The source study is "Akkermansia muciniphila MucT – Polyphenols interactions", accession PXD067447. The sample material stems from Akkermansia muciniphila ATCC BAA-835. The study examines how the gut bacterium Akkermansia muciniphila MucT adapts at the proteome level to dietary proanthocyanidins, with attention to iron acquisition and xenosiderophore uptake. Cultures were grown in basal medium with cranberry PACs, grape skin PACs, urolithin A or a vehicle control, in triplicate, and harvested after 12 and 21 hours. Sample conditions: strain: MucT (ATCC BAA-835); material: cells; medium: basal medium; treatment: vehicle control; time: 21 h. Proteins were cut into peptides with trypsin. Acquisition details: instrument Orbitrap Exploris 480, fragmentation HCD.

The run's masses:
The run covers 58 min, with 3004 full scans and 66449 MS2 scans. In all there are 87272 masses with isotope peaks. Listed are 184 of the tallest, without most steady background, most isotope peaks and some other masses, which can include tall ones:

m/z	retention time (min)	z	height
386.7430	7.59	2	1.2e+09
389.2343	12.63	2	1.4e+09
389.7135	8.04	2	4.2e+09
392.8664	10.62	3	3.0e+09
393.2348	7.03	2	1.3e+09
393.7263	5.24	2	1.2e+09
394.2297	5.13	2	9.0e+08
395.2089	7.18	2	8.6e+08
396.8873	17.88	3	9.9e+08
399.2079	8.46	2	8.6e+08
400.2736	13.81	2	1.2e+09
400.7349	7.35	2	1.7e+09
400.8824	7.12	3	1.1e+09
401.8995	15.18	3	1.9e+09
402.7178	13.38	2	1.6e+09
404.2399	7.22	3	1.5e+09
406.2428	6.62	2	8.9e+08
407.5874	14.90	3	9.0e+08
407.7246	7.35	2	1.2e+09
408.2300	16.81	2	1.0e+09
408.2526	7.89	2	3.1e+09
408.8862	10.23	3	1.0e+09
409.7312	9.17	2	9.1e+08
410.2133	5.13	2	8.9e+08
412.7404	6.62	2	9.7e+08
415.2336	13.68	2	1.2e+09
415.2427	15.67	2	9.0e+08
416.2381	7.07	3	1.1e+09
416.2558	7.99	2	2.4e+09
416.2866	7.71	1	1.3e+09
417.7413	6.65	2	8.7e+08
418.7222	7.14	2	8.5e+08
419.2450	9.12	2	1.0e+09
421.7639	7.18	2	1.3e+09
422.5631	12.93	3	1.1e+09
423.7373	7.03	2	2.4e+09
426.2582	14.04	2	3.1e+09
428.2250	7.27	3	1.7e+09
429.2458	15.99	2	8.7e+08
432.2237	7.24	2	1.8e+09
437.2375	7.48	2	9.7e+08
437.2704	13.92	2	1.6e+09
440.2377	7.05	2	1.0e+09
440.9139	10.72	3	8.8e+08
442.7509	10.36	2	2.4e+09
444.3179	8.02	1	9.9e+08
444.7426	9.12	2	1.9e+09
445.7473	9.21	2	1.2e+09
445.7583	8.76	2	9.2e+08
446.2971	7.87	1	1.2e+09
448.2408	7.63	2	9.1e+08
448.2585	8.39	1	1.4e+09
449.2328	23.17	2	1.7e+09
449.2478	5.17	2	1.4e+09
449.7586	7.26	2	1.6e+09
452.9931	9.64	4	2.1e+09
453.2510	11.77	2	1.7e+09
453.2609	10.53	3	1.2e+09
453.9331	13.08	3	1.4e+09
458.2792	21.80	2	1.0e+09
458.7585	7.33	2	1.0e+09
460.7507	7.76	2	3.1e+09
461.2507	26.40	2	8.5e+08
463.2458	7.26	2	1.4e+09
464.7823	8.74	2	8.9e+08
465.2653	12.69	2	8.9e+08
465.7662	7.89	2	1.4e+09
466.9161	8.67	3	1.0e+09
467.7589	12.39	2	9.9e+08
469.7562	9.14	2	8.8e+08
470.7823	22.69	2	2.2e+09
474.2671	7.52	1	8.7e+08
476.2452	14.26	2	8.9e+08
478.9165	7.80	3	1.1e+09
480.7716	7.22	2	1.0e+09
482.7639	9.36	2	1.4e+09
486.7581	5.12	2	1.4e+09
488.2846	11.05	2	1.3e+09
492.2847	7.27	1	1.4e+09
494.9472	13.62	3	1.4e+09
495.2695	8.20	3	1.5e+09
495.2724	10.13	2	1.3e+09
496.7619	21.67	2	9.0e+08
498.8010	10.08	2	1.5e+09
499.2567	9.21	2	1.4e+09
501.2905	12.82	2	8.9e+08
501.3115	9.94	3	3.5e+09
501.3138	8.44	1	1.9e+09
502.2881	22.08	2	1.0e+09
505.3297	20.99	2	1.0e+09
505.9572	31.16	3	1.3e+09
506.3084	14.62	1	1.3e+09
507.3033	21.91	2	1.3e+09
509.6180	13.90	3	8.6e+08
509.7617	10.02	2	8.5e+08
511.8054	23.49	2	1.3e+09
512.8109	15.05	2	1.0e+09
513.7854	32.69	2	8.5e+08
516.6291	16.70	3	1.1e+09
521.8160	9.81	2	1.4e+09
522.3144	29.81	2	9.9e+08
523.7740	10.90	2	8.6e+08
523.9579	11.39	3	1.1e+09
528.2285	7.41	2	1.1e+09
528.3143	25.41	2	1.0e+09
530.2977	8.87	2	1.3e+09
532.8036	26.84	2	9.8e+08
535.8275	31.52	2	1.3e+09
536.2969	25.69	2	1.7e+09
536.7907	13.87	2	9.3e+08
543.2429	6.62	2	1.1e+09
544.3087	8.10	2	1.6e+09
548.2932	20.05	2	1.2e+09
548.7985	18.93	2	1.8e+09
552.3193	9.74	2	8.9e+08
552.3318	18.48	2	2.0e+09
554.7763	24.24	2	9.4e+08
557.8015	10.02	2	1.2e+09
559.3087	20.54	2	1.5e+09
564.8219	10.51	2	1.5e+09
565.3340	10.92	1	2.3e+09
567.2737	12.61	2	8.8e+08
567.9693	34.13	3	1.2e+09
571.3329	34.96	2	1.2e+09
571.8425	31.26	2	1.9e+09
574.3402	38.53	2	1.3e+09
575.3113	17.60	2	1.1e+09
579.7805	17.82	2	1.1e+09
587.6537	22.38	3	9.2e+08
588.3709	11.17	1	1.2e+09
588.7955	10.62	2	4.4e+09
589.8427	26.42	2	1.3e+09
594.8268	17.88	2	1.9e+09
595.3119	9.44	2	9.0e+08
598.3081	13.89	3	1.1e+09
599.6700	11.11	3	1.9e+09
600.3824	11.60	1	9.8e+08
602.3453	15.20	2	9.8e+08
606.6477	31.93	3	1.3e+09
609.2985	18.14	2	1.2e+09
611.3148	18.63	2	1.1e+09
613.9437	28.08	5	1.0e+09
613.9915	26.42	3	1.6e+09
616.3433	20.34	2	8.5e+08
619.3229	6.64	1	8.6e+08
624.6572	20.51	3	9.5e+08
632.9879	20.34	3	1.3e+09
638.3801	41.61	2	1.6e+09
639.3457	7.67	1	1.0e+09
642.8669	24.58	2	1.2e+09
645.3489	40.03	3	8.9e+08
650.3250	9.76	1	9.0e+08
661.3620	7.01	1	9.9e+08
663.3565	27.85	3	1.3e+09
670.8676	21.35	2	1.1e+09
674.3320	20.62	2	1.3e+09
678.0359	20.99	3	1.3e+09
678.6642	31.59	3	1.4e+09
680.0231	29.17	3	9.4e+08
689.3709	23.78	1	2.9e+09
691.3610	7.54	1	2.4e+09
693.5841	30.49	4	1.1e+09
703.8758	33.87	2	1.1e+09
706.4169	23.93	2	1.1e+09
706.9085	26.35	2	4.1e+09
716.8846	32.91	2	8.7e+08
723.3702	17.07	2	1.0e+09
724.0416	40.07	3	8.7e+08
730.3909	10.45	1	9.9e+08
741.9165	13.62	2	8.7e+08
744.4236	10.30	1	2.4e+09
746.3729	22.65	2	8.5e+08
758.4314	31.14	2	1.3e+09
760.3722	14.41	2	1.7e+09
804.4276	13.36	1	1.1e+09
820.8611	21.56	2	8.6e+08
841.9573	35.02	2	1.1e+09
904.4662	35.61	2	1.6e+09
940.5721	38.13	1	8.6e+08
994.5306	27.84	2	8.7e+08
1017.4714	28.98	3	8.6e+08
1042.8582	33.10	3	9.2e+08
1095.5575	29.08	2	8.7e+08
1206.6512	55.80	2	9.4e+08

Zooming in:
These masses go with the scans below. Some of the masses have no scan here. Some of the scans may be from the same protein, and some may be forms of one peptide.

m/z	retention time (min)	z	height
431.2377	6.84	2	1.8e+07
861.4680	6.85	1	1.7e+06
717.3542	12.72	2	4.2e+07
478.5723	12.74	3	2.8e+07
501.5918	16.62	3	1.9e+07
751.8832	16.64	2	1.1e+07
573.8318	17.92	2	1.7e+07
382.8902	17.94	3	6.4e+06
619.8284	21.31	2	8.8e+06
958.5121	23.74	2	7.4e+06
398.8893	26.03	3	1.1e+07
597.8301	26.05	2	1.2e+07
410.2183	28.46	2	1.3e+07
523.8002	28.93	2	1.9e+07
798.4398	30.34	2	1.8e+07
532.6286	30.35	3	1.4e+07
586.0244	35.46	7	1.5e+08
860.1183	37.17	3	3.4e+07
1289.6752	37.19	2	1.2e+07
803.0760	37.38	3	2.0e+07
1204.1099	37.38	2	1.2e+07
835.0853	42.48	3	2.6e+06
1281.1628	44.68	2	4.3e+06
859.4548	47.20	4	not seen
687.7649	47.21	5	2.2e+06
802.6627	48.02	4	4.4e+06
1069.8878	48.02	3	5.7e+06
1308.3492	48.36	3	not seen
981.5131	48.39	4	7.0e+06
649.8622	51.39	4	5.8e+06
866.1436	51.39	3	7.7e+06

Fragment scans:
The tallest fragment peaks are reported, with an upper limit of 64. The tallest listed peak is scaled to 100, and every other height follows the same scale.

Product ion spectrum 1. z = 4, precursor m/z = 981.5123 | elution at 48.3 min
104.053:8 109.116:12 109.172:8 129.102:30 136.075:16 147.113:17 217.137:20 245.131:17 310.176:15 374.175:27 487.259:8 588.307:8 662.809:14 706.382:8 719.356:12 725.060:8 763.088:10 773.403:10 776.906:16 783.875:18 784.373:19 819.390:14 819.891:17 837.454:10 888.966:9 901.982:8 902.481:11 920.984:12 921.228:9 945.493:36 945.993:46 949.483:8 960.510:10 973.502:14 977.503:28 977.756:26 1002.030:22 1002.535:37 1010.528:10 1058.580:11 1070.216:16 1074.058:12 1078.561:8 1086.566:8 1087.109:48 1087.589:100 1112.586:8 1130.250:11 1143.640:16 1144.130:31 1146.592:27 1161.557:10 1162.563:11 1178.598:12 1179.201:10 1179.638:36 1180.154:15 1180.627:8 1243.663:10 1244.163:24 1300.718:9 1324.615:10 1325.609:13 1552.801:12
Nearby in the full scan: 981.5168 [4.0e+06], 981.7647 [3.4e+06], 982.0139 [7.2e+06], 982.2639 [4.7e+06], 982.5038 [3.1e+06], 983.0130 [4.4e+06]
Labelled peaks:
147.113  y1 +K
773.403  y14^2+
837.454  y15^2+ +K
901.982  y16^2+ +E
945.493  y17^2+ +S
1002.030  y18^2+ +L
1058.580  y19^2+ +L
725.060  y20^3+ +G
1143.640  y21^2+ +I
1243.663  y23^2+ +EA
1112.586  y30^3+
245.131  b2 +ML
374.175  b3 +E
487.259  b4 +L
588.307  b5 +T
1161.557  b10
1324.615  b11 +Y
662.809  b11^2+
719.356  b12^2+ +L
783.875  b13^2+ +E
819.390  b14^2+ +A
1552.801  b28^2+
129.102  y1-H2O
1078.561  y20-NH3^2+
1180.627  b21-H2O^2+
217.137  a2
104.053  M immonium
136.075  Y immonium
784.373  b13^2+ iso1
819.891  b14^2+ iso1
902.481  y16^2+ iso1
945.993  y17^2+ iso1
1002.535  y18^2+ iso1
1162.563  b10 iso1
1244.163  y23^2+ iso1
1325.609  b11 iso1
Sequences that fit:
  MLELTKSNEDYLEAIGLLSEKNGTAQVRDIAEMLK, probability 0.99
Protein: Transcriptional regulator MntR (Amuc_0246, B2UME0)

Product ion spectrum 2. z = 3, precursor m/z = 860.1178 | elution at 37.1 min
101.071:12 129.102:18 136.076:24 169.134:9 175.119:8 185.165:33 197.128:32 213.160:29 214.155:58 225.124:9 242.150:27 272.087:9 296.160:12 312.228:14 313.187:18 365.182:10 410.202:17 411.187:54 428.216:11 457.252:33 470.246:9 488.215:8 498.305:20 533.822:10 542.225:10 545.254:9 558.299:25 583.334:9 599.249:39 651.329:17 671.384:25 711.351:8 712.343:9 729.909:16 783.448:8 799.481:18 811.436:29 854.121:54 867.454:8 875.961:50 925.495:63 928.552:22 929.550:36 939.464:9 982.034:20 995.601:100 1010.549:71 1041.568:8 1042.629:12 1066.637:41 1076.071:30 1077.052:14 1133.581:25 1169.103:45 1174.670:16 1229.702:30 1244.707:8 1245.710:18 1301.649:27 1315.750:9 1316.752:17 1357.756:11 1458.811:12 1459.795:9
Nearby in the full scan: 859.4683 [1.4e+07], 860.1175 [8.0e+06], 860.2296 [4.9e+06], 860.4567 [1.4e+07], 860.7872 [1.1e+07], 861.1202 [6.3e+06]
Labelled peaks:
175.119  y1 +R
457.252  y4 +PQG
558.299  y5 +T
671.384  y6 +L
799.481  y7 +K
995.601  y9 +PV
498.305  y9^2+
1066.637  y10 +A
533.822  y10^2+
1229.702  y11 +Y
1357.756  y12 +Q
1458.811  y13 +T
729.909  y13^2+
811.436  y14^2+ +Y
875.961  y15^2+ +E
925.495  y16^2+ +V
982.034  y17^2+ +L
1010.549  y18^2+ +G
1076.071  y19^2+ +M
1133.581  y20^2+ +D
1169.103  y21^2+ +A
242.150  b2 +QL
313.187  b3 +A
428.216  b4 +D
867.454  y15-NH3^2+
225.124  b2-NH3
296.160  b3-NH3
410.202  b4-H2O
411.187  b4-NH3
542.225  b5-NH3
599.249  b6-NH3
711.351  b7-H2O
939.464  b9-H2O
101.071  a1
214.155  a2
854.121  p-H2O^3+
169.134  int PV-CO
185.165  int LV-CO
197.128  int PV
213.160  int LV
136.076  Y immonium
Sequences that fit:
  QLADMGLVEYTQYAPVKLTPQGR, probability 0.99
Protein: Transcriptional regulator MntR (Amuc_0246, B2UME0)

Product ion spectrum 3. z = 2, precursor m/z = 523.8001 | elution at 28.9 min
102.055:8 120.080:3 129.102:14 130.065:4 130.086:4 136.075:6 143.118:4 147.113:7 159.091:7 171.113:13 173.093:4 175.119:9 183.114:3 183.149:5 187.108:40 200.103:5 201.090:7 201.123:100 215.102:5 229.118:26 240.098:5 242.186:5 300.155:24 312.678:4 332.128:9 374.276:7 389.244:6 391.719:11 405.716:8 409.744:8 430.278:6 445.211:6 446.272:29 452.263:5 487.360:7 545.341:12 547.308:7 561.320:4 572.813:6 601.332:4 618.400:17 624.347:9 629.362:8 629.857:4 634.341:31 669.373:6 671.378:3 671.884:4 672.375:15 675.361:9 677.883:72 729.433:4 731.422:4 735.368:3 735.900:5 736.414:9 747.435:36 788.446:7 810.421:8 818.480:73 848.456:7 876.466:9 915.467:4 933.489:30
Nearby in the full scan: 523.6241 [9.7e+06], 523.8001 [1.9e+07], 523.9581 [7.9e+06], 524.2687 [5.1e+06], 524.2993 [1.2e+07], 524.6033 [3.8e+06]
Labelled peaks:
147.113  y1 +K
374.276  y3 +KV
487.360  y4 +L
618.400  y5 +M
818.480  y7 +AE
409.744  y7^2+
229.118  b2 +DI
300.155  b3 +A
129.102  y1-H2O
130.086  y1-NH3
729.433  y6-H2O
201.123  a2
332.128  int AEM
445.211  int IAEM
102.055  E immonium
Sequences that fit:
  DIAEMLKVK, probability 0.99
Protein: Transcriptional regulator MntR (Amuc_0246, B2UME0)

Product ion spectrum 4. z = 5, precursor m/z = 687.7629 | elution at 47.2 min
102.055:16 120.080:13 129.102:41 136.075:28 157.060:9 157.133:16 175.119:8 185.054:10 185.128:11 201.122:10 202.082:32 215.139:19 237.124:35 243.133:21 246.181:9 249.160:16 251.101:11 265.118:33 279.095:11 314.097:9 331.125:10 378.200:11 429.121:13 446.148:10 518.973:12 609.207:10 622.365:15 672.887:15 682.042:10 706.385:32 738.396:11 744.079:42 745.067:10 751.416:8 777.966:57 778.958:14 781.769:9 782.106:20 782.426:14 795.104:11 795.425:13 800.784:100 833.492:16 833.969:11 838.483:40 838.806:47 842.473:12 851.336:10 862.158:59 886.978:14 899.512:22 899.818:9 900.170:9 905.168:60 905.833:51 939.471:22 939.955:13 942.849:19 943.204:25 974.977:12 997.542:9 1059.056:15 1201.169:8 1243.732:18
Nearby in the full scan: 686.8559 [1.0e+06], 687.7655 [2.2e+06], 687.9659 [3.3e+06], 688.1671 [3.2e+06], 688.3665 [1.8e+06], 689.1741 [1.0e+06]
Labelled peaks:
246.181  y2 +VK
886.978  y16^2+
1059.056  y19^2+ +SEK
706.385  y19^3+
744.079  y20^3+ +L
781.769  y21^3+ +L
800.784  y22^3+ +G
838.483  y23^3+ +I
862.158  y24^3+ +A
905.168  y25^3+ +E
942.849  y26^3+ +L
202.082  b2 +SN
331.125  b3 +E
446.148  b4 +D
609.207  b5 +Y
851.336  b7 +LE
129.102  y1-H2O
185.054  b2-NH3
314.097  b3-NH3
429.121  b4-NH3
157.133  int AI-CO
185.128  int AI
201.122  int LS
215.139  int LE-CO
243.133  int LE
251.101  int DY-CO
279.095  int DY
102.055  E immonium
136.075  Y immonium
782.106  y21^3+ iso1
Sequences that fit:
  SNEDYLEAIGLLSEKNGTAQVRDIAEMLKVK, probability 0.90
Protein: Transcriptional regulator MntR (Amuc_0246, B2UME0)

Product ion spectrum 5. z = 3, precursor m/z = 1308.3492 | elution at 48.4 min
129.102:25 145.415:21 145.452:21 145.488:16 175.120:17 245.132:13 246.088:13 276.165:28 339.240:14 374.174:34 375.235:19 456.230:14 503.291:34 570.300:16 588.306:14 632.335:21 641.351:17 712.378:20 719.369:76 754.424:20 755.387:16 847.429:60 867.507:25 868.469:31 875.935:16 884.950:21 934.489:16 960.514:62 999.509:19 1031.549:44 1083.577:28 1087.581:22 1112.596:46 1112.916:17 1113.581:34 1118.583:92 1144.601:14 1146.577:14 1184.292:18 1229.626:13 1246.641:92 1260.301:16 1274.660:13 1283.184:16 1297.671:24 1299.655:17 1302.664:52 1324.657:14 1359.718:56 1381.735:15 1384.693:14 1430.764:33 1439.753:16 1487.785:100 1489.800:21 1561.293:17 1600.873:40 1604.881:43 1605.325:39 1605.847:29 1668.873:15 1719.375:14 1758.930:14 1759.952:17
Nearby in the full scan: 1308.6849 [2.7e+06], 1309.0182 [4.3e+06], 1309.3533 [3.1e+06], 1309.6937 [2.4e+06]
The same neutral mass as scan 1, in a different charge state and at about the same time. Shared peaks include scan 1's b2, b3 and b5.
Labelled peaks:
1381.735  y25^2+
245.132  b2 +ML
374.174  b3 +E
588.306  b5 +LT
875.935  b15^2+
1246.641  b22^2+
129.102  y1-H2O
570.300  b5-H2O
1302.664  p-NH3^3+
Sequences that fit:
  MLELTKSNEDYLEAIGLLSEKNGTAQVRDIAEMLK, probability 0.60
  another sequence or form, probability 0.40
Protein: Transcriptional regulator MntR (Amuc_0246, B2UME0), if the peptide is right

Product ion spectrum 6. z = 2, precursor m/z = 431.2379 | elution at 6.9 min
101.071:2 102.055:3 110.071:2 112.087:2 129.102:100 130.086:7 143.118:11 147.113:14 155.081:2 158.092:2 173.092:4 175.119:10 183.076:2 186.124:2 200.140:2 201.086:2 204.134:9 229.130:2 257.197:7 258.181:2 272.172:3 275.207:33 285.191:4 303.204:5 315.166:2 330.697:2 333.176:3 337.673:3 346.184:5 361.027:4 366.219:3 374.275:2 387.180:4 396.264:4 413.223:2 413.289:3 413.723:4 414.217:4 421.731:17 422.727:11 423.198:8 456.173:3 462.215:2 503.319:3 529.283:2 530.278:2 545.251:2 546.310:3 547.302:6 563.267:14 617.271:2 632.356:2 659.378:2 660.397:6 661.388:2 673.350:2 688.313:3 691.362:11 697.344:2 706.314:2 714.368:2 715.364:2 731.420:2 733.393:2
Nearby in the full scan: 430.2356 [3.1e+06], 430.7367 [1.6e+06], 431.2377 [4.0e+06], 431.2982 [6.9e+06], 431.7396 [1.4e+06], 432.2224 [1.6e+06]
Labelled peaks:
147.113  y1 +K
204.134  y2 +G
333.176  y3 +E
462.215  y4 +E
563.267  y5 +T
691.362  y6 +K
346.184  y6^2+
715.364  b7
129.102  y1-H2O
130.086  y1-NH3
186.124  y2-H2O
315.166  y3-H2O
545.251  y5-H2O
673.350  y6-H2O
337.673  y6-NH3^2+
697.344  b7-H2O
143.118  a2
422.727  p-NH3^2+
102.055  E immonium
Sequences that fit:
  GLKTEEGK, probability 0.99
Protein: dTDP-4-dehydrorhamnose reductase (Amuc_1817, B2UN24)

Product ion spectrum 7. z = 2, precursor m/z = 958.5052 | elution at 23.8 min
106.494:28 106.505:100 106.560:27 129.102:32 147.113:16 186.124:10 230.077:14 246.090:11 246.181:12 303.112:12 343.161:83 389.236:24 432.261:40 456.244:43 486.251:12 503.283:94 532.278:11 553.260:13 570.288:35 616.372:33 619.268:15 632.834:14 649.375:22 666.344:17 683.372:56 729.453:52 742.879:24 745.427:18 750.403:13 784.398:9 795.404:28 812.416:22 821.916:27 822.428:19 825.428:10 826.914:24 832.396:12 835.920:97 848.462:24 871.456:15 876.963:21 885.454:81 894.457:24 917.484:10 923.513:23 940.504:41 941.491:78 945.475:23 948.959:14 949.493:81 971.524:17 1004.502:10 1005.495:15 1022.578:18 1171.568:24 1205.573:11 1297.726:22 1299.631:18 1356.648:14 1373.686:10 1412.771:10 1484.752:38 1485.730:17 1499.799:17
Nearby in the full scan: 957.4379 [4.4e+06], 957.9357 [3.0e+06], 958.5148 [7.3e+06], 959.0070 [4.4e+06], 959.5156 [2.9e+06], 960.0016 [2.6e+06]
Labelled peaks:
147.113  y1 +K
246.181  y2 +V
432.261  y3 +W
745.427  y7
971.524  y9 +PE
1297.726  y12 +GRL
649.375  y12^2+
1412.771  y13 +D
1499.799  y14 +S
750.403  y14^2+
848.462  y16^2+ +PV
876.963  y17^2+ +G
619.268  b6
832.396  b8 +GR
945.475  b9 +L
1171.568  b11 +PE
1299.631  b13 +GA
1356.648  b14 +G
1484.752  b15 +K
742.879  b15^2+
835.920  b16^2+ +W
885.454  b17^2+ +V
129.102  y1-H2O
826.914  b16-H2O^2+
917.484  a9
949.493  p-H2O^2+
Sequences that fit:
  YGPVSDGRLPEGAGKWVK, probability 0.99
Protein: Uncharacterized protein (Amuc_1267, B2URK7)

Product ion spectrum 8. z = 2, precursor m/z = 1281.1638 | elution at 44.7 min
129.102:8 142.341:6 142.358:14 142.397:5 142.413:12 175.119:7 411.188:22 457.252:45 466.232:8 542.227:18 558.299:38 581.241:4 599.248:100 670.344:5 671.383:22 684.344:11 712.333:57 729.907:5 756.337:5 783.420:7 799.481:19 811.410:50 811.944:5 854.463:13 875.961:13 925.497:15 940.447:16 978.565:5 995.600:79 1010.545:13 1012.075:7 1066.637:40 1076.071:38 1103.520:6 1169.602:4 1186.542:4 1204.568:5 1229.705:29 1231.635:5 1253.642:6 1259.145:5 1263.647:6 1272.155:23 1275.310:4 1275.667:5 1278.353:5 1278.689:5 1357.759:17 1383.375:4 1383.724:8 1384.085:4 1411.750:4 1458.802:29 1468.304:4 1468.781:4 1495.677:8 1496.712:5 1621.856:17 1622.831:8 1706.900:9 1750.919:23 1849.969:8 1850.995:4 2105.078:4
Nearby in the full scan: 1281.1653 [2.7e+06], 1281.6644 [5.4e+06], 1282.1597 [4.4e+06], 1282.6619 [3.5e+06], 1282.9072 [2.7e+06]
Against scan 2, the neutral mass is about 17.02 Da lighter. Shared peaks include that scan's y11, y12, y13, y13^2+, y15^2+, y16^2+, y18^2+ and y19^2+. Moved by the same mass: that scan's b4 to 411.188.
Labelled peaks:
175.119  y1 +R
457.252  y4 +PQG
558.299  y5 +T
671.383  y6 +L
799.481  y7 +K
995.600  y9 +PV
1066.637  y10 +A
1229.705  y11 +Y
1357.759  y12 +Q
1458.802  y13 +T
729.907  y13^2+
1621.856  y14 +Y
1750.919  y15 +E
875.961  y15^2+
1849.969  y16 +V
925.497  y16^2+
1010.545  y18^2+ +GL
1076.071  y19^2+ +M
411.188  b4
542.227  b5 +M
599.248  b6 +G
712.333  b7 +L
811.410  b8 +V
940.447  b9 +E
1103.520  b10 +Y
1204.568  b11 +T
1495.677  b13 +QY
2105.078  b19
978.565  y9-NH3
581.241  b6-H2O
1186.542  b11-H2O
1272.155  p-H2O^2+
Sequences that fit:
  (-17.03)-QLADMGLVEYTQYAPVKLTPQGR, probability 0.99
Protein: Transcriptional regulator MntR (Amuc_0246, B2UME0)

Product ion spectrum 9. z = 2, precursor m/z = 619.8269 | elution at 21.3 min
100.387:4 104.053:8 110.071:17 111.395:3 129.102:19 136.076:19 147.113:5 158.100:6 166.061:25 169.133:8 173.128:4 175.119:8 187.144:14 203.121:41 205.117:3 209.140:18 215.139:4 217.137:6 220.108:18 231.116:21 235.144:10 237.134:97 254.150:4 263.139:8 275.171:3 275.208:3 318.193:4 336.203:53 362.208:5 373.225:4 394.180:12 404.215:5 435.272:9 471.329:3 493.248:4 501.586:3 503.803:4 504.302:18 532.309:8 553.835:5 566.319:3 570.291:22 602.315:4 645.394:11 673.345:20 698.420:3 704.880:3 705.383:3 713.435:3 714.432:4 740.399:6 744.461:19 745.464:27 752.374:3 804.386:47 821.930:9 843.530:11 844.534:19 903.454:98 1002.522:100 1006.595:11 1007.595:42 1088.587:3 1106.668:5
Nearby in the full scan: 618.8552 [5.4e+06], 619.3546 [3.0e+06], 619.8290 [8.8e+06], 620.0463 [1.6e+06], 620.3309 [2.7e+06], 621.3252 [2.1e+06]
Labelled peaks:
175.119  y1 +R
673.345  y7
804.386  y8 +M
903.454  y9 +V
1002.522  y10 +V
570.291  y11^2+ +H
237.134  b2 +VH
336.203  b3 +V
435.272  b4 +V
394.180  y8-NH3^2+
493.248  y10-NH3^2+
318.193  b3-H2O
209.140  a2
203.121  int VM-CO
231.116  int VM
104.053  M immonium
110.071  H immonium
Sequences that fit:
  VHVVMCGGPALR, probability 0.99
Protein: Uncharacterized protein (Amuc_1267, B2URK7)

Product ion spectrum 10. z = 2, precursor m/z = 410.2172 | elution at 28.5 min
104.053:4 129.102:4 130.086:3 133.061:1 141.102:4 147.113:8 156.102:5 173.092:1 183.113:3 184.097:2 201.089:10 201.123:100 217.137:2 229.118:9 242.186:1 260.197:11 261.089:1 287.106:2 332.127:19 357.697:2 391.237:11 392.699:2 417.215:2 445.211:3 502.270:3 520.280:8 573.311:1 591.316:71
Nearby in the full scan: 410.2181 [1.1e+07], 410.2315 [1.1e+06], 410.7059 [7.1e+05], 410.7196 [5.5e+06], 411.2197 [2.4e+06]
Relative to scan 3, the neutral mass is about 227.17 Da lighter. Recurring here: that scan's b2 and y1. Moved by the same mass: scan 3's y4 to 260.197 (y2 here), y5 to 391.237 (y3 here), y7 to 591.316 (y5 here).
Labelled peaks:
147.113  y1 +K
260.197  y2 +L
391.237  y3 +M
520.280  y4 +E
591.316  y5 +A
229.118  b2 +DI
129.102  y1-H2O
130.086  y1-NH3
242.186  y2-H2O
502.270  y4-H2O
573.311  y5-H2O
201.123  a2
173.092  int AE-CO
201.089  int AE
261.089  int EM
332.127  int AEM
445.211  int IAEM
104.053  M immonium
Sequences that fit:
  DIAEMLK, probability 0.99
Protein: Transcriptional regulator MntR (Amuc_0246, B2UME0)

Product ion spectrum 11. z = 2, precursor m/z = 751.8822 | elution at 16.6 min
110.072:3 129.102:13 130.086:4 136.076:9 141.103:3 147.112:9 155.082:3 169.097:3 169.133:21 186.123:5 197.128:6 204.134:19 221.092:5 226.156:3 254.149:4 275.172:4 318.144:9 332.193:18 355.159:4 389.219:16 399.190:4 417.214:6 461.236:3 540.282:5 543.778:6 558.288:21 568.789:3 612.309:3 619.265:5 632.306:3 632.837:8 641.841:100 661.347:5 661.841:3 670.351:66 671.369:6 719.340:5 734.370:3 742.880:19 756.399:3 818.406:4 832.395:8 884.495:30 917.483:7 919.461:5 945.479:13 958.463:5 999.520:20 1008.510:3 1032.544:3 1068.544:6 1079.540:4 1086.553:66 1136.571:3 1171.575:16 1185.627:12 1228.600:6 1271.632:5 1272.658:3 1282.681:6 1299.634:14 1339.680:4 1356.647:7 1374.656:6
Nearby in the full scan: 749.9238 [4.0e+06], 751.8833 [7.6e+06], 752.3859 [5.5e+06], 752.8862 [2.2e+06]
Against scan 7, the neutral mass is about 413.25 Da lighter. Shared peaks include that scan's b8, b9, b11, b13, b14 and y1. Shifted by that mass, divided by the ion's charge: that scan's y9 to 558.288 (y6 here), y12 to 884.495 (y9 here), y13 to 999.520 (y10 here), y14 to 1086.553 (y11 here), y14^2+ to 543.778 (y11^2+ here).
Labelled peaks:
147.112  y1 +K
204.134  y2 +G
275.172  y3 +A
332.193  y4 +G
461.236  y5 +E
558.288  y6 +P
671.369  y7 +L
884.495  y9 +GR
999.520  y10 +D
1086.553  y11 +S
543.778  y11^2+
1185.627  y12 +V
1282.681  y13 +P
641.841  y13^2+
670.351  y14^2+ +G
221.092  b2 +YG
318.144  b3 +P
417.214  b4 +V
832.395  b8
945.479  b9 +L
1171.575  b11 +PE
1228.600  b12 +G
1299.634  b13 +A
1356.647  b14 +G
129.102  y1-H2O
130.086  y1-NH3
186.123  y2-H2O
540.282  y6-H2O
1068.544  y11-H2O
632.837  y13-H2O^2+
661.347  y14-H2O^2+
661.841  y14-NH3^2+
389.219  a4
917.483  a9
1271.632  a13
742.880  p-H2O^2+
155.082  int GP
169.133  int PV-CO
197.128  int PV
254.149  int GPV
355.159  int PEGA
399.190  int PVSD
612.309  int PVSDGR
136.076  Y immonium
Sequences that fit:
  YGPVSDGRLPEGAGK, probability 0.99
Protein: Uncharacterized protein (Amuc_1267, B2URK7)

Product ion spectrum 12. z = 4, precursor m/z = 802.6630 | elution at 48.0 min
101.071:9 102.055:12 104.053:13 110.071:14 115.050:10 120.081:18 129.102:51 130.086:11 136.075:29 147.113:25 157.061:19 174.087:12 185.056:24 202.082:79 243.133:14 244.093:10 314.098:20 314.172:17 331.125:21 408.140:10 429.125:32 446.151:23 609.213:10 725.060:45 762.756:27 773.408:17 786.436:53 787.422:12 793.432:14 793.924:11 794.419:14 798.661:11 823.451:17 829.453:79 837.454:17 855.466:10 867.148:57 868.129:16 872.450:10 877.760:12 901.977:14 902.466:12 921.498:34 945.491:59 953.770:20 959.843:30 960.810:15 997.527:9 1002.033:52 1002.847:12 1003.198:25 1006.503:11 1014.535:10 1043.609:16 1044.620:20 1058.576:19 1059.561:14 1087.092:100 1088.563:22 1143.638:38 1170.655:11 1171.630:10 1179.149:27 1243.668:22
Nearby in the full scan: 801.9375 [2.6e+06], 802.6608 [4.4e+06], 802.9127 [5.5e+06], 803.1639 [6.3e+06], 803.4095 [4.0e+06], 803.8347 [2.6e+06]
Against scan 4, this peptide measures about 227.16 Da lighter. Shared peaks include scan 4's b2, b3, b4 and b5. Moved by the same mass, divided by the ion's charge: that scan's y16^2+ to 773.408 (y14^2+ here), y19^2+ to 945.491 (y17^2+ here), y22^3+ to 725.060 (y20^3+ here), y23^3+ to 762.756 (y21^3+ here), y24^3+ to 786.436 (y22^3+ here).
Labelled peaks:
147.113  y1 +K
773.408  y14^2+
837.454  y15^2+ +K
901.977  y16^2+ +E
945.491  y17^2+ +S
1002.033  y18^2+ +L
1058.576  y19^2+ +L
1087.092  y20^2+ +G
725.060  y20^3+
1143.638  y21^2+ +I
762.756  y21^3+
1179.149  y22^2+ +A
786.436  y22^3+
1243.668  y23^2+ +E
829.453  y23^3+
867.148  y24^3+ +L
921.498  y25^3+ +Y
959.843  y26^3+ +D
1002.847  y27^3+ +E
202.082  b2 +SN
331.125  b3 +E
446.151  b4 +D
609.213  b5 +Y
129.102  y1-H2O
130.086  y1-NH3
185.056  b2-NH3
314.098  b3-NH3
429.125  b4-NH3
174.087  a2
243.133  int LE
244.093  int NE
314.172  int LEA
408.140  int EDY
101.071  Q immonium
102.055  E immonium
104.053  M immonium
136.075  Y immonium
Sequences that fit:
  SNEDYLEAIGLLSEKNGTAQVRDIAEMLK, probability 0.99
Protein: Transcriptional regulator MntR (Amuc_0246, B2UME0)

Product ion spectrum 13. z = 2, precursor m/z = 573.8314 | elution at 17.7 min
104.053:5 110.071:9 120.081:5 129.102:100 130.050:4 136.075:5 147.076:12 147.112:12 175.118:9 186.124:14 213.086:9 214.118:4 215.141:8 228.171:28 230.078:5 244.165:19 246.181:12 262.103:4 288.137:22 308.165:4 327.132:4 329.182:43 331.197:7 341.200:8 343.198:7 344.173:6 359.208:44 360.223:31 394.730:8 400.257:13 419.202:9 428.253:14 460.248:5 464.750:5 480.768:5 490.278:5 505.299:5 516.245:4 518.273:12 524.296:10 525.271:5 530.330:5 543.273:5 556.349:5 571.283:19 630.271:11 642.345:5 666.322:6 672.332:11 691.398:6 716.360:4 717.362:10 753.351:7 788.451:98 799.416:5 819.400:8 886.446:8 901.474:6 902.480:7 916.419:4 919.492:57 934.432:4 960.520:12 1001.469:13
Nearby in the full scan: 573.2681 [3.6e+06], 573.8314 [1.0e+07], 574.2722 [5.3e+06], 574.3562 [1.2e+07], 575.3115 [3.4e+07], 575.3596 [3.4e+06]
Labelled peaks:
147.112  y1 +K
246.181  y2 +V
505.299  y5 +TSA
691.398  y7 +SV
788.451  y8 +P
394.730  y8^2+
919.492  y9 +M
460.248  y9^2+
524.296  y10^2+ +K
228.171  b2 +VK
359.208  b3 +M
901.474  b9
129.102  y1-H2O
341.200  b3-H2O
543.273  int PSVTSA
104.053  M immonium
Sequences that fit:
  VKMPSVTSAVK, probability 0.99
Protein: Transcriptional regulator MntR (Amuc_0246, B2UME0)
Looks chimeric with: DFRVPPSSDQ (2+), giving y1 147.076, y2 262.103, b3 419.202, b4 518.273, y6 630.271, b8 886.446, b9 1001.469

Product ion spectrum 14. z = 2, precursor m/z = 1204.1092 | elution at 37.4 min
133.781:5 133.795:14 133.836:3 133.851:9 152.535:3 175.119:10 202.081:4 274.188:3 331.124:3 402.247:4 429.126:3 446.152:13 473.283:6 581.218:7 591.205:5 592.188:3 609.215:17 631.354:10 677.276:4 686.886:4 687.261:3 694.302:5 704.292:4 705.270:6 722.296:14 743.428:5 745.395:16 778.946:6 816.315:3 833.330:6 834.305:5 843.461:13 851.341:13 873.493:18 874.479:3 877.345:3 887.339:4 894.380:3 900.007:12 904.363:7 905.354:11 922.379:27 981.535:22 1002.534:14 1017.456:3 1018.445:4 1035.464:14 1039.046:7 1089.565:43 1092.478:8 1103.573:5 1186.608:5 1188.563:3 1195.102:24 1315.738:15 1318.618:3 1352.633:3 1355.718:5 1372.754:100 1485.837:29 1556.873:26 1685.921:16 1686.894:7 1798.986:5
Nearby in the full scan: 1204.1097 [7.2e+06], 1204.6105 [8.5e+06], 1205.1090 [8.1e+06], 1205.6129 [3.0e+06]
Relative to scan 12, this peptide measures about 800.42 Da lighter. Recurring here: scan 12's b2, b3, b4 and b5. Shifted by that mass, divided by the ion's charge: that scan's y20^2+ to 686.886 (y13^2+ here), y21^2+ to 743.428 (y14^2+ here), y22^2+ to 778.946 (y15^2+ here), y23^2+ to 843.461 (y16^2+ here).
Labelled peaks:
175.119  y1 +R
274.188  y2 +V
402.247  y3 +Q
473.283  y4 +A
631.354  y6 +GT
745.395  y7 +N
873.493  y8 +K
1002.534  y9 +E
1089.565  y10 +S
1315.738  y12 +LL
1372.754  y13 +G
686.886  y13^2+
1485.837  y14 +I
743.428  y14^2+
1556.873  y15 +A
778.946  y15^2+
1685.921  y16 +E
843.461  y16^2+
1798.986  y17 +L
900.007  y17^2+
981.535  y18^2+ +Y
1039.046  y19^2+ +D
1103.573  y20^2+ +E
202.081  b2 +SN
331.124  b3 +E
446.152  b4 +D
609.215  b5 +Y
722.296  b6 +L
851.341  b7 +E
922.379  b8 +A
1035.464  b9 +I
1092.478  b10 +G
1355.718  y13-NH3
429.126  b4-NH3
591.205  b5-H2O
592.188  b5-NH3
704.292  b6-H2O
705.270  b6-NH3
833.330  b7-H2O
834.305  b7-NH3
904.363  b8-H2O
905.354  b8-NH3
1017.456  b9-H2O
1018.445  b9-NH3
581.218  a5
694.302  a6
894.380  a8
1195.102  p-H2O^2+
Sequences that fit:
  SNEDYLEAIGLLSEKNGTAQVR, probability 0.99
Protein: Transcriptional regulator MntR (Amuc_0246, B2UME0)

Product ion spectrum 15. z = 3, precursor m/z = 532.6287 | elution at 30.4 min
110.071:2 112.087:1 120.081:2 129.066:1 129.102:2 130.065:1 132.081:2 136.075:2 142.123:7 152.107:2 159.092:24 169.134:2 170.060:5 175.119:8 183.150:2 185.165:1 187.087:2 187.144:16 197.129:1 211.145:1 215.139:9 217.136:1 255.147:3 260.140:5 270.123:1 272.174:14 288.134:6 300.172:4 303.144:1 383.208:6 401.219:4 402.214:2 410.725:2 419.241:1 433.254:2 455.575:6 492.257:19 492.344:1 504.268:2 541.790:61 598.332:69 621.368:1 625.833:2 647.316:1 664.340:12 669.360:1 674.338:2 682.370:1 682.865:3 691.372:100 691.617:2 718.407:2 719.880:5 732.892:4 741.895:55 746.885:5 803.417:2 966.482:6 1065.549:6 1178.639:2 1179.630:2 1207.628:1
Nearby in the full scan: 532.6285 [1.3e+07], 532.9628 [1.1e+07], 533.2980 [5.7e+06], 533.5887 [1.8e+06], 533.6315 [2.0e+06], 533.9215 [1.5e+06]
Labelled peaks:
175.119  y1 +R
664.340  y6
410.725  y7^2+ +R
492.257  y8^2+ +Y
541.790  y9^2+ +V
598.332  y10^2+ +I
691.372  y11^2+ +W
741.895  y12^2+ +T
215.139  b2 +IT
401.219  b3 +W
647.316  y6-NH3
803.417  y7-NH3
402.214  y7-NH3^2+
966.482  y8-NH3
1065.549  y9-NH3
1178.639  y10-NH3
682.370  y11-H2O^2+
682.865  y11-NH3^2+
732.892  y12-H2O^2+
197.129  b2-H2O
383.208  b3-H2O
187.144  a2
260.140  int TW-CO
270.123  int TW-H2O
272.174  int WI-CO
288.134  int TW
300.172  int WI
419.241  int VYR
112.087  R-NH3 immonium
136.075  Y immonium
159.092  W immonium
Sequences that fit:
  ITWIVYRPGYATR, probability 0.99
Protein: Uncharacterized protein (Amuc_1267, B2URK7)

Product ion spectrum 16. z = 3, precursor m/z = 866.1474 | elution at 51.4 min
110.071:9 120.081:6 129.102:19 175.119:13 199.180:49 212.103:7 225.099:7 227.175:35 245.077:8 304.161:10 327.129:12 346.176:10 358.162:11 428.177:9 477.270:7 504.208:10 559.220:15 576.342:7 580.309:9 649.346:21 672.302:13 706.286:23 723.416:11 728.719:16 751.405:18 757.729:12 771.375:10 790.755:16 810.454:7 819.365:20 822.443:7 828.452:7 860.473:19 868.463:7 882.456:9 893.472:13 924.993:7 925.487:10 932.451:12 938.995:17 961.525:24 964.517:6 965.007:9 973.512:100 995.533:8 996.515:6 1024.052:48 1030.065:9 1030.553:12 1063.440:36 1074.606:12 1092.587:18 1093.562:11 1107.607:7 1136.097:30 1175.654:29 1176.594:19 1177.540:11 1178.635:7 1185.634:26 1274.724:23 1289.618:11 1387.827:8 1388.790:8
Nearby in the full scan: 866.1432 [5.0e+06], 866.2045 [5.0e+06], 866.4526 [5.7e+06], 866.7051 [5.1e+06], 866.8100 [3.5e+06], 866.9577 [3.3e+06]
Labelled peaks:
175.119  y1 +R
304.161  y2 +E
751.405  y12^2+
882.456  y14^2+ +FD
938.995  y15^2+ +L
995.533  y16^2+ +I
1024.052  y17^2+ +G
1092.587  y18^2+ +H
1136.097  y19^2+ +S
757.729  y19^3+
1185.634  y20^2+ +V
790.755  y20^3+
828.452  y21^3+ +I
227.175  b2 +II
199.180  a2
860.473  p-NH3^3+
110.071  H immonium
120.081  F immonium
Sequences that fit:
  IIVSHGILFDFLREELALPEER, probability 0.90
Protein: Transcriptional regulator MntR (Amuc_0246, B2UME0)
Looks chimeric with: IIPFSGDMAIEDLIPNDTMIVTITHSGYIKR (4+), giving y6 723.416, b9 932.451, y8 961.525, y9 1074.606, y10 1175.654, y11 1274.724, b12 1289.618

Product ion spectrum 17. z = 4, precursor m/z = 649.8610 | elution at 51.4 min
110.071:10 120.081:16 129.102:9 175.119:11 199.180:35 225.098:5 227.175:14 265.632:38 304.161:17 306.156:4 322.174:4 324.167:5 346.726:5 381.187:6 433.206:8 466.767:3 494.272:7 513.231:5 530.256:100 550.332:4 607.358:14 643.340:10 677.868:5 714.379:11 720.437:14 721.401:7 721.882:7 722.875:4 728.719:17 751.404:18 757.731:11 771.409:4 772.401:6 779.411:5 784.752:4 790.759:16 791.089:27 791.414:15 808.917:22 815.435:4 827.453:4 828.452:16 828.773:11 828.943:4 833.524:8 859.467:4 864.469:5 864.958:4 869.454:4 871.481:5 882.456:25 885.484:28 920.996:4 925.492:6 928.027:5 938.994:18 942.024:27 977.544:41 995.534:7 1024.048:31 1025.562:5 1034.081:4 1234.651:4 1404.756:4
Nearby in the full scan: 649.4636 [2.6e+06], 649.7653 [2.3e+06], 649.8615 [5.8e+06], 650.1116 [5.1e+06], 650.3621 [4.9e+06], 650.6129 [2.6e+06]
Same neutral mass as scan 16, at another charge and at about the same time. The peaks in common include scan 16's y12^2+, y14^2+, y15^2+, y16^2+, y17^2+, y19^3+, y20^3+ and y21^3+.
Labelled peaks:
175.119  y1 +R
304.161  y2 +E
433.206  y3 +E
530.256  y4 +P
265.632  y4^2+
643.340  y5 +L
322.174  y5^2+
714.379  y6 +A
677.868  y11^2+
751.404  y12^2+ +F
808.917  y13^2+ +D
882.456  y14^2+ +F
938.994  y15^2+ +L
995.534  y16^2+ +I
1024.048  y17^2+ +G
728.719  y18^3+ +H
757.731  y19^3+ +S
790.759  y20^3+ +V
828.452  y21^3+ +I
227.175  b2 +II
550.332  b5 +VSH
607.358  b6 +G
720.437  b7 +I
833.524  b8 +L
885.484  b15^2+
942.024  b16^2+ +L
977.544  b17^2+ +A
1034.081  b18^2+ +L
513.231  y4-NH3
1025.562  b18-NH3^2+
199.180  a2
225.098  int SH
306.156  int VSH-H2O
324.167  int VSH
381.187  int VSHG
110.071  H immonium
120.081  F immonium
791.089  y20^3+ iso1
Sequences that fit:
  IIVSHGILFDFLREELALPEER, probability 0.99
Protein: Transcriptional regulator MntR (Amuc_0246, B2UME0)

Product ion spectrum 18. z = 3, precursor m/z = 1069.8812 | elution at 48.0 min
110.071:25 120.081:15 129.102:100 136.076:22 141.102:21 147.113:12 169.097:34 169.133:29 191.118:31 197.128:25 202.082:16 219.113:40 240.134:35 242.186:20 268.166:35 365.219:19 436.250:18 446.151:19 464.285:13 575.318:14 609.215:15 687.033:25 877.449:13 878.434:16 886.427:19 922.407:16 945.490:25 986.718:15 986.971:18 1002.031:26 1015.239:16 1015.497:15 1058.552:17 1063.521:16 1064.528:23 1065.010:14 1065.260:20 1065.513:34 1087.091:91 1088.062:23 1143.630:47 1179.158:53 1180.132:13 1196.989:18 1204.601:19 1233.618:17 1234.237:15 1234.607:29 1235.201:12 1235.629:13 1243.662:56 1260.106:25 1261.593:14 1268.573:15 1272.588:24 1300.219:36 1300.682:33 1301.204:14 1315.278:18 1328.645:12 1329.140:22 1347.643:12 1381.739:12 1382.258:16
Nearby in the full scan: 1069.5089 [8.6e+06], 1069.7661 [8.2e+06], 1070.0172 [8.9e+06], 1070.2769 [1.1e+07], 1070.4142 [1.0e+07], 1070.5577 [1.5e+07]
The same neutral mass as scan 12, in a different charge state and at about the same time. Recurring here: that scan's b5, y1, y17^2+, y18^2+, y20^2+, y21^2+, y22^2+ and y23^2+.
Labelled peaks:
147.113  y1 +K
945.490  y17^2+
1002.031  y18^2+ +L
1087.091  y20^2+ +GL
1143.630  y21^2+ +I
1179.158  y22^2+ +A
1243.662  y23^2+ +E
1300.219  y24^2+ +L
1381.739  y25^2+ +Y
202.082  b2 +SN
446.151  b4 +ED
609.215  b5 +Y
129.102  y1-H2O
242.186  y2-H2O
136.076  Y immonium
Sequences that fit:
  SNEDYLEAIGLLSEKNGTAQVRDIAEMLK, probability 0.90
Protein: Transcriptional regulator MntR (Amuc_0246, B2UME0)

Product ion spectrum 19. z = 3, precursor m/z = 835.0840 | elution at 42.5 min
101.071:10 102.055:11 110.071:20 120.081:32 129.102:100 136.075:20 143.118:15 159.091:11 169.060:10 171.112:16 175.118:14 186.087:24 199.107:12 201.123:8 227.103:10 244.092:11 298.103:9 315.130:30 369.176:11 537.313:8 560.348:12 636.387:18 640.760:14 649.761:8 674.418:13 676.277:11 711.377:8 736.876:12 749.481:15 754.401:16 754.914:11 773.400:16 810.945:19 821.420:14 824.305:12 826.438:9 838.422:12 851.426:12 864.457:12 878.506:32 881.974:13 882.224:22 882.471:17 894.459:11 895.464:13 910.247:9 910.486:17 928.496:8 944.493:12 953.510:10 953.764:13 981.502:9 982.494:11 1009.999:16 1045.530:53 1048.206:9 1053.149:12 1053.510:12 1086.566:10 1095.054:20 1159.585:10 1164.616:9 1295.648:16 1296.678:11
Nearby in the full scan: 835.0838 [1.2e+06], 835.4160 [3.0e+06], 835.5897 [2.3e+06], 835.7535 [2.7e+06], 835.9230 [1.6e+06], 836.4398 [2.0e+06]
Labelled peaks:
175.118  y1 +R
1164.616  y9
1295.648  y10 +M
773.400  y12^2+ +HI
894.459  y14^2+ +IE
1009.999  y16^2+ +CQ
1045.530  y17^2+ +A
1095.054  y18^2+ +V
1159.585  y19^2+ +E
186.087  b2 +AN
315.130  b3 +E
1086.566  y18-NH3^2+
169.060  b2-NH3
298.103  b3-NH3
101.071  Q immonium
102.055  E immonium
110.071  H immonium
120.081  F immonium
Sequences that fit:
  ANEVACQIEHIMTFEEIEKLR, probability 0.90
Protein: Transcriptional regulator MntR (Amuc_0246, B2UME0)

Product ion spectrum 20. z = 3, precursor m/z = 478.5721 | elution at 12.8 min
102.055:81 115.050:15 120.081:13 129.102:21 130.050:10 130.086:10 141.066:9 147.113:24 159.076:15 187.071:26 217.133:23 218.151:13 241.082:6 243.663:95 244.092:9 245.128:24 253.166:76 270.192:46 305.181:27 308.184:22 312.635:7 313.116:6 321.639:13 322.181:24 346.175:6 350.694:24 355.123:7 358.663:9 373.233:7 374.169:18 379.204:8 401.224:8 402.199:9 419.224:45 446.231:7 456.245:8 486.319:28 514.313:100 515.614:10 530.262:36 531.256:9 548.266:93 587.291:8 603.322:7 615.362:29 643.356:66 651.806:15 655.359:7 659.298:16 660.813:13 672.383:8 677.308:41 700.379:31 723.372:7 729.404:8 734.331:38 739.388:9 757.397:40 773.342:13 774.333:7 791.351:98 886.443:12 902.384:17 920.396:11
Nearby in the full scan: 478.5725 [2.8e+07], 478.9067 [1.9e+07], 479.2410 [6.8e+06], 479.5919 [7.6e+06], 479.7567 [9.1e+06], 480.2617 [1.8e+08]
Labelled peaks:
147.113  y1 +K
218.151  y2 +A
305.181  y3 +S
419.224  y4 +N
548.266  y5 +E
677.308  y6 +E
734.331  y7 +G
791.351  y8 +G
920.396  y9 +E
660.813  y12^2+ +RPF
270.192  b2 +IR
514.313  b4 +PF
643.356  b5 +E
322.181  b5^2+
700.379  b6 +G
350.694  b6^2+
757.397  b7 +G
379.204  b7^2+
886.443  b8 +E
129.102  y1-H2O
130.086  y1-NH3
402.199  y4-NH3
530.262  y5-H2O
659.298  y6-H2O
358.663  y7-H2O^2+
773.342  y8-H2O
774.333  y8-NH3
902.384  y9-H2O
651.806  y12-H2O^2+
253.166  b2-NH3
739.388  b7-H2O
486.319  a4
615.362  a5
672.383  a6
729.404  a7
115.050  int GG
141.066  int SA-H2O
159.076  int SA
187.071  int EG
217.133  int PF-CO
244.092  int EN
245.128  int PF
374.169  int PFE
102.055  E immonium
120.081  F immonium
Sequences that fit:
  IRPFEGGEENSAK, probability 0.99
Protein: Transcriptional regulator MntR (Amuc_0246, B2UME0)

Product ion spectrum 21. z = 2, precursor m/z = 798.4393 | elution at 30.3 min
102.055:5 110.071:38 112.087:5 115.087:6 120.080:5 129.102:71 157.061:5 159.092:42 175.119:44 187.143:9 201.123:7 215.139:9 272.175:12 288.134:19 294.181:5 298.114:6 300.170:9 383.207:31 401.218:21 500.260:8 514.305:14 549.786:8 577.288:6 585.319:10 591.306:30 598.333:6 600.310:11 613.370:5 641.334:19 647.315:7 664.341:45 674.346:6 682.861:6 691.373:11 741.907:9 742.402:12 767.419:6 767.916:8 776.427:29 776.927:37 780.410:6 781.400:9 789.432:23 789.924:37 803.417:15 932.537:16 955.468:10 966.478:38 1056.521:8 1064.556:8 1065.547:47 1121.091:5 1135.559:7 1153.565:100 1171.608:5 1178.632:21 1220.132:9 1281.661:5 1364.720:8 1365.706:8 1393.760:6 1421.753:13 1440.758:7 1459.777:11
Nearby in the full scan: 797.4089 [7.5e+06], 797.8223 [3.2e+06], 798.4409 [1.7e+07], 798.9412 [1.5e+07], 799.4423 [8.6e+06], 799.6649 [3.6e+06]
Same neutral mass as scan 15, at another charge and at about the same time. The peaks in common include that scan's b2, b3, y1, y6, y10^2+ and y11^2+.
Labelled peaks:
175.119  y1 +R
664.341  y6
598.333  y10^2+
691.373  y11^2+ +W
215.139  b2 +IT
401.218  b3 +W
514.305  b4 +I
613.370  b5 +V
776.427  b6 +Y
932.537  b7 +R
1421.753  b12
647.315  y6-NH3
803.417  y7-NH3
966.478  y8-NH3
1064.556  y9-H2O
1065.547  y9-NH3
1178.632  y10-NH3
1364.720  y11-NH3
682.861  y11-NH3^2+
383.207  b3-H2O
187.143  a2
1393.760  a12
789.432  p-H2O^2+
789.924  p-NH3^2+
272.175  int WI-CO
288.134  int TW
300.170  int WI
112.087  R-NH3 immonium
159.092  W immonium
Sequences that fit:
  ITWIVYRPGYATR, probability 0.99
Protein: Uncharacterized protein (Amuc_1267, B2URK7)

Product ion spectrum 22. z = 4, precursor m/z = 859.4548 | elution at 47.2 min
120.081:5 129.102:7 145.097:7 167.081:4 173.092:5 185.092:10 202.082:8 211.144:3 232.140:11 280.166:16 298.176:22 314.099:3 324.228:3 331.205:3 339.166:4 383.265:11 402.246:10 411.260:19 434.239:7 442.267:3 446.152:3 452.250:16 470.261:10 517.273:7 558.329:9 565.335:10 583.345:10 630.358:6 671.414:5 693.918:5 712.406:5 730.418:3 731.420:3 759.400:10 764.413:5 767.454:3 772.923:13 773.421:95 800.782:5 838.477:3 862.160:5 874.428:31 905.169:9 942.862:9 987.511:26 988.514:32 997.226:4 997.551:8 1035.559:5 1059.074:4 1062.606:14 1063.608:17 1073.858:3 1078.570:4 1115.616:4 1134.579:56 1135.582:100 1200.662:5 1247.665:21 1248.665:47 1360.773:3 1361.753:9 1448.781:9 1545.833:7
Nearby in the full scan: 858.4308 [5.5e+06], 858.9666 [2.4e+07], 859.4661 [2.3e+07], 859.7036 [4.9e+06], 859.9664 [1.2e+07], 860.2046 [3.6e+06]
The same neutral mass as scan 4, at another charge and at about the same time. The peaks in common include that scan's b2, b4, y19^2+, y22^3+, y23^3+, y24^3+, y25^3+ and y26^3+.
Labelled peaks:
1059.074  y19^2+
1115.616  y20^2+ +L
1200.662  y22^2+ +GL
800.782  y22^3+
838.477  y23^3+ +I
862.160  y24^3+ +A
905.169  y25^3+ +E
942.862  y26^3+ +L
997.226  y27^3+ +Y
1035.559  y28^3+ +D
1078.570  y29^3+ +E
202.082  b2 +SN
446.152  b4 +ED
129.102  y1-H2O
730.418  y6-NH3
314.099  b3-NH3
997.551  y27^3+ iso1
Sequences that fit:
  SNEDYLEAIGLLSEKNGTAQVRDIAEMLKVK, probability 0.90
Protein: Transcriptional regulator MntR (Amuc_0246, B2UME0)
Looks chimeric with: TAPSLIFIDEIDAVGR (2+), giving b2 173.092, y2 232.140, y4 402.246, b5 470.261, y5 517.273, b6 583.345, y6 630.358, y7 759.400, y8 874.428, y9 987.511, y10 1134.579, y11 1247.665

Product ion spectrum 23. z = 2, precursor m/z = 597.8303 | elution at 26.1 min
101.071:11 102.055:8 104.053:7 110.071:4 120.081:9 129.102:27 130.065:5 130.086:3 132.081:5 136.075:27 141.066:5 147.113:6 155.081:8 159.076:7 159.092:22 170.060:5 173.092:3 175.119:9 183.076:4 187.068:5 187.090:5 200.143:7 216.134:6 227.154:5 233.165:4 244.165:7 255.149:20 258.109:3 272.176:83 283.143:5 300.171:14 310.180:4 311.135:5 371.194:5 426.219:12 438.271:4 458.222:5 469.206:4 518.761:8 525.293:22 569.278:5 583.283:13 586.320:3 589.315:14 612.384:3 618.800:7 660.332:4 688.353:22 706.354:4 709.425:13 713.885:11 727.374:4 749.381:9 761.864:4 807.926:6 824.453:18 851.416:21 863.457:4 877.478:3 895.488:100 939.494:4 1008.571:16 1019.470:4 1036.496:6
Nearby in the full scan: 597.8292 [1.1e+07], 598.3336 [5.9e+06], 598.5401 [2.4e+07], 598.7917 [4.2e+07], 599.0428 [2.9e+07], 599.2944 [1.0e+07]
Labelled peaks:
147.113  y1 +K
438.271  y3 +KY
709.425  y6 +LAS
824.453  y7 +D
895.488  y8 +A
1008.571  y9 +I
300.171  b2 +WI
129.102  y1-H2O
130.086  y1-NH3
877.478  y8-H2O
272.176  a2
589.315  p-NH3^2+
141.066  int AS-H2O
159.076  int AS
216.134  int SK
371.194  int ADLA
136.075  Y immonium
159.092  W immonium
Sequences that fit:
  WIADLASKYK, probability 0.99
Protein: Uncharacterized protein (Amuc_1267, B2URK7)
Looks chimeric with: QAQEAVREAAEATGQYYVNHR (4+), giving y1 175.119, y3 426.219, y4 525.293, y5 688.353, y6 851.416, y8 1036.496

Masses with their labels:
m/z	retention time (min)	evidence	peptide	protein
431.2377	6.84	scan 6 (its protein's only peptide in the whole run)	GLKTEEGK	dTDP-4-dehydrorhamnose reductase (B2UN24) (rests on one peptide)
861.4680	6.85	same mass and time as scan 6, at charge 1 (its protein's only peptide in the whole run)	GLKTEEGK	dTDP-4-dehydrorhamnose reductase (B2UN24) (rests on one peptide)
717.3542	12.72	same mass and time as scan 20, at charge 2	IRPFEGGEENSAK	Transcriptional regulator MntR (B2UME0)
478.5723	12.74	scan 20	IRPFEGGEENSAK	Transcriptional regulator MntR (B2UME0)
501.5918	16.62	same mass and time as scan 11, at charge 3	YGPVSDGRLPEGAGK	Uncharacterized protein (B2URK7)
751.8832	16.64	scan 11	YGPVSDGRLPEGAGK	Uncharacterized protein (B2URK7)
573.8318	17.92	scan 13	VKMPSVTSAVK	Transcriptional regulator MntR (B2UME0)
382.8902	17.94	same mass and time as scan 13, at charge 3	VKMPSVTSAVK	Transcriptional regulator MntR (B2UME0)
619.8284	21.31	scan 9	VHVVMCGGPALR	Uncharacterized protein (B2URK7)
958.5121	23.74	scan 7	YGPVSDGRLPEGAGKWVK	Uncharacterized protein (B2URK7)
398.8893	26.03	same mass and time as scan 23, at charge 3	WIADLASKYK	Uncharacterized protein (B2URK7)
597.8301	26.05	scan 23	WIADLASKYK	Uncharacterized protein (B2URK7)
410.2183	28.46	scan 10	DIAEMLK	Transcriptional regulator MntR (B2UME0)
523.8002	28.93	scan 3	DIAEMLKVK	Transcriptional regulator MntR (B2UME0)
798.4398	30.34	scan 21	ITWIVYRPGYATR	Uncharacterized protein (B2URK7)
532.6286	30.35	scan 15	ITWIVYRPGYATR	Uncharacterized protein (B2URK7)
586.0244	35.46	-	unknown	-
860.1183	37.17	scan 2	QLADMGLVEYTQYAPVKLTPQGR	Transcriptional regulator MntR (B2UME0)
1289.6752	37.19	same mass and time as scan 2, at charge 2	QLADMGLVEYTQYAPVKLTPQGR	Transcriptional regulator MntR (B2UME0)
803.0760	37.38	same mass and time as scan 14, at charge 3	SNEDYLEAIGLLSEKNGTAQVR	Transcriptional regulator MntR (B2UME0)
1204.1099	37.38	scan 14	SNEDYLEAIGLLSEKNGTAQVR	Transcriptional regulator MntR (B2UME0)
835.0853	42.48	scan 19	ANEVACQIEHIMTFEEIEKLR	Transcriptional regulator MntR (B2UME0)
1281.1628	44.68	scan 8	(-17.03)-QLADMGLVEYTQYAPVKLTPQGR	Transcriptional regulator MntR (B2UME0)
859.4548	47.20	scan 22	SNEDYLEAIGLLSEKNGTAQVRDIAEMLKVK	Transcriptional regulator MntR (B2UME0)
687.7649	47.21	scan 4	SNEDYLEAIGLLSEKNGTAQVRDIAEMLKVK	Transcriptional regulator MntR (B2UME0)
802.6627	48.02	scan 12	SNEDYLEAIGLLSEKNGTAQVRDIAEMLK	Transcriptional regulator MntR (B2UME0)
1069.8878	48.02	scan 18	SNEDYLEAIGLLSEKNGTAQVRDIAEMLK	Transcriptional regulator MntR (B2UME0)
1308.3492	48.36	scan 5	MLELTKSNEDYLEAIGLLSEKNGTAQVRDIAEMLK (uncertain)	Transcriptional regulator MntR (B2UME0), if the peptide is right
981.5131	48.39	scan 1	MLELTKSNEDYLEAIGLLSEKNGTAQVRDIAEMLK	Transcriptional regulator MntR (B2UME0)
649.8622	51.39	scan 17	IIVSHGILFDFLREELALPEER	Transcriptional regulator MntR (B2UME0)
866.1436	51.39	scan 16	IIVSHGILFDFLREELALPEER	Transcriptional regulator MntR (B2UME0)

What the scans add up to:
- Scans 1, 2, 3, 4, 8, 10, 12, 13, 14, 16, 17, 18, 19, 20 and 22: 11 peptides of Transcriptional regulator MntR (Amuc_0246, B2UME0). These scans cover residues 1-69, 75-117 and 121-133 of its 133 residues. Scan 5 may belong here too.
- Scans 7, 9, 11, 15, 21 and 23: 5 peptides of Uncharacterized protein (Amuc_1267, B2URK7). These scans cover residues 22-33, 72-84, 95-104 and 212-229 of its 229 residues.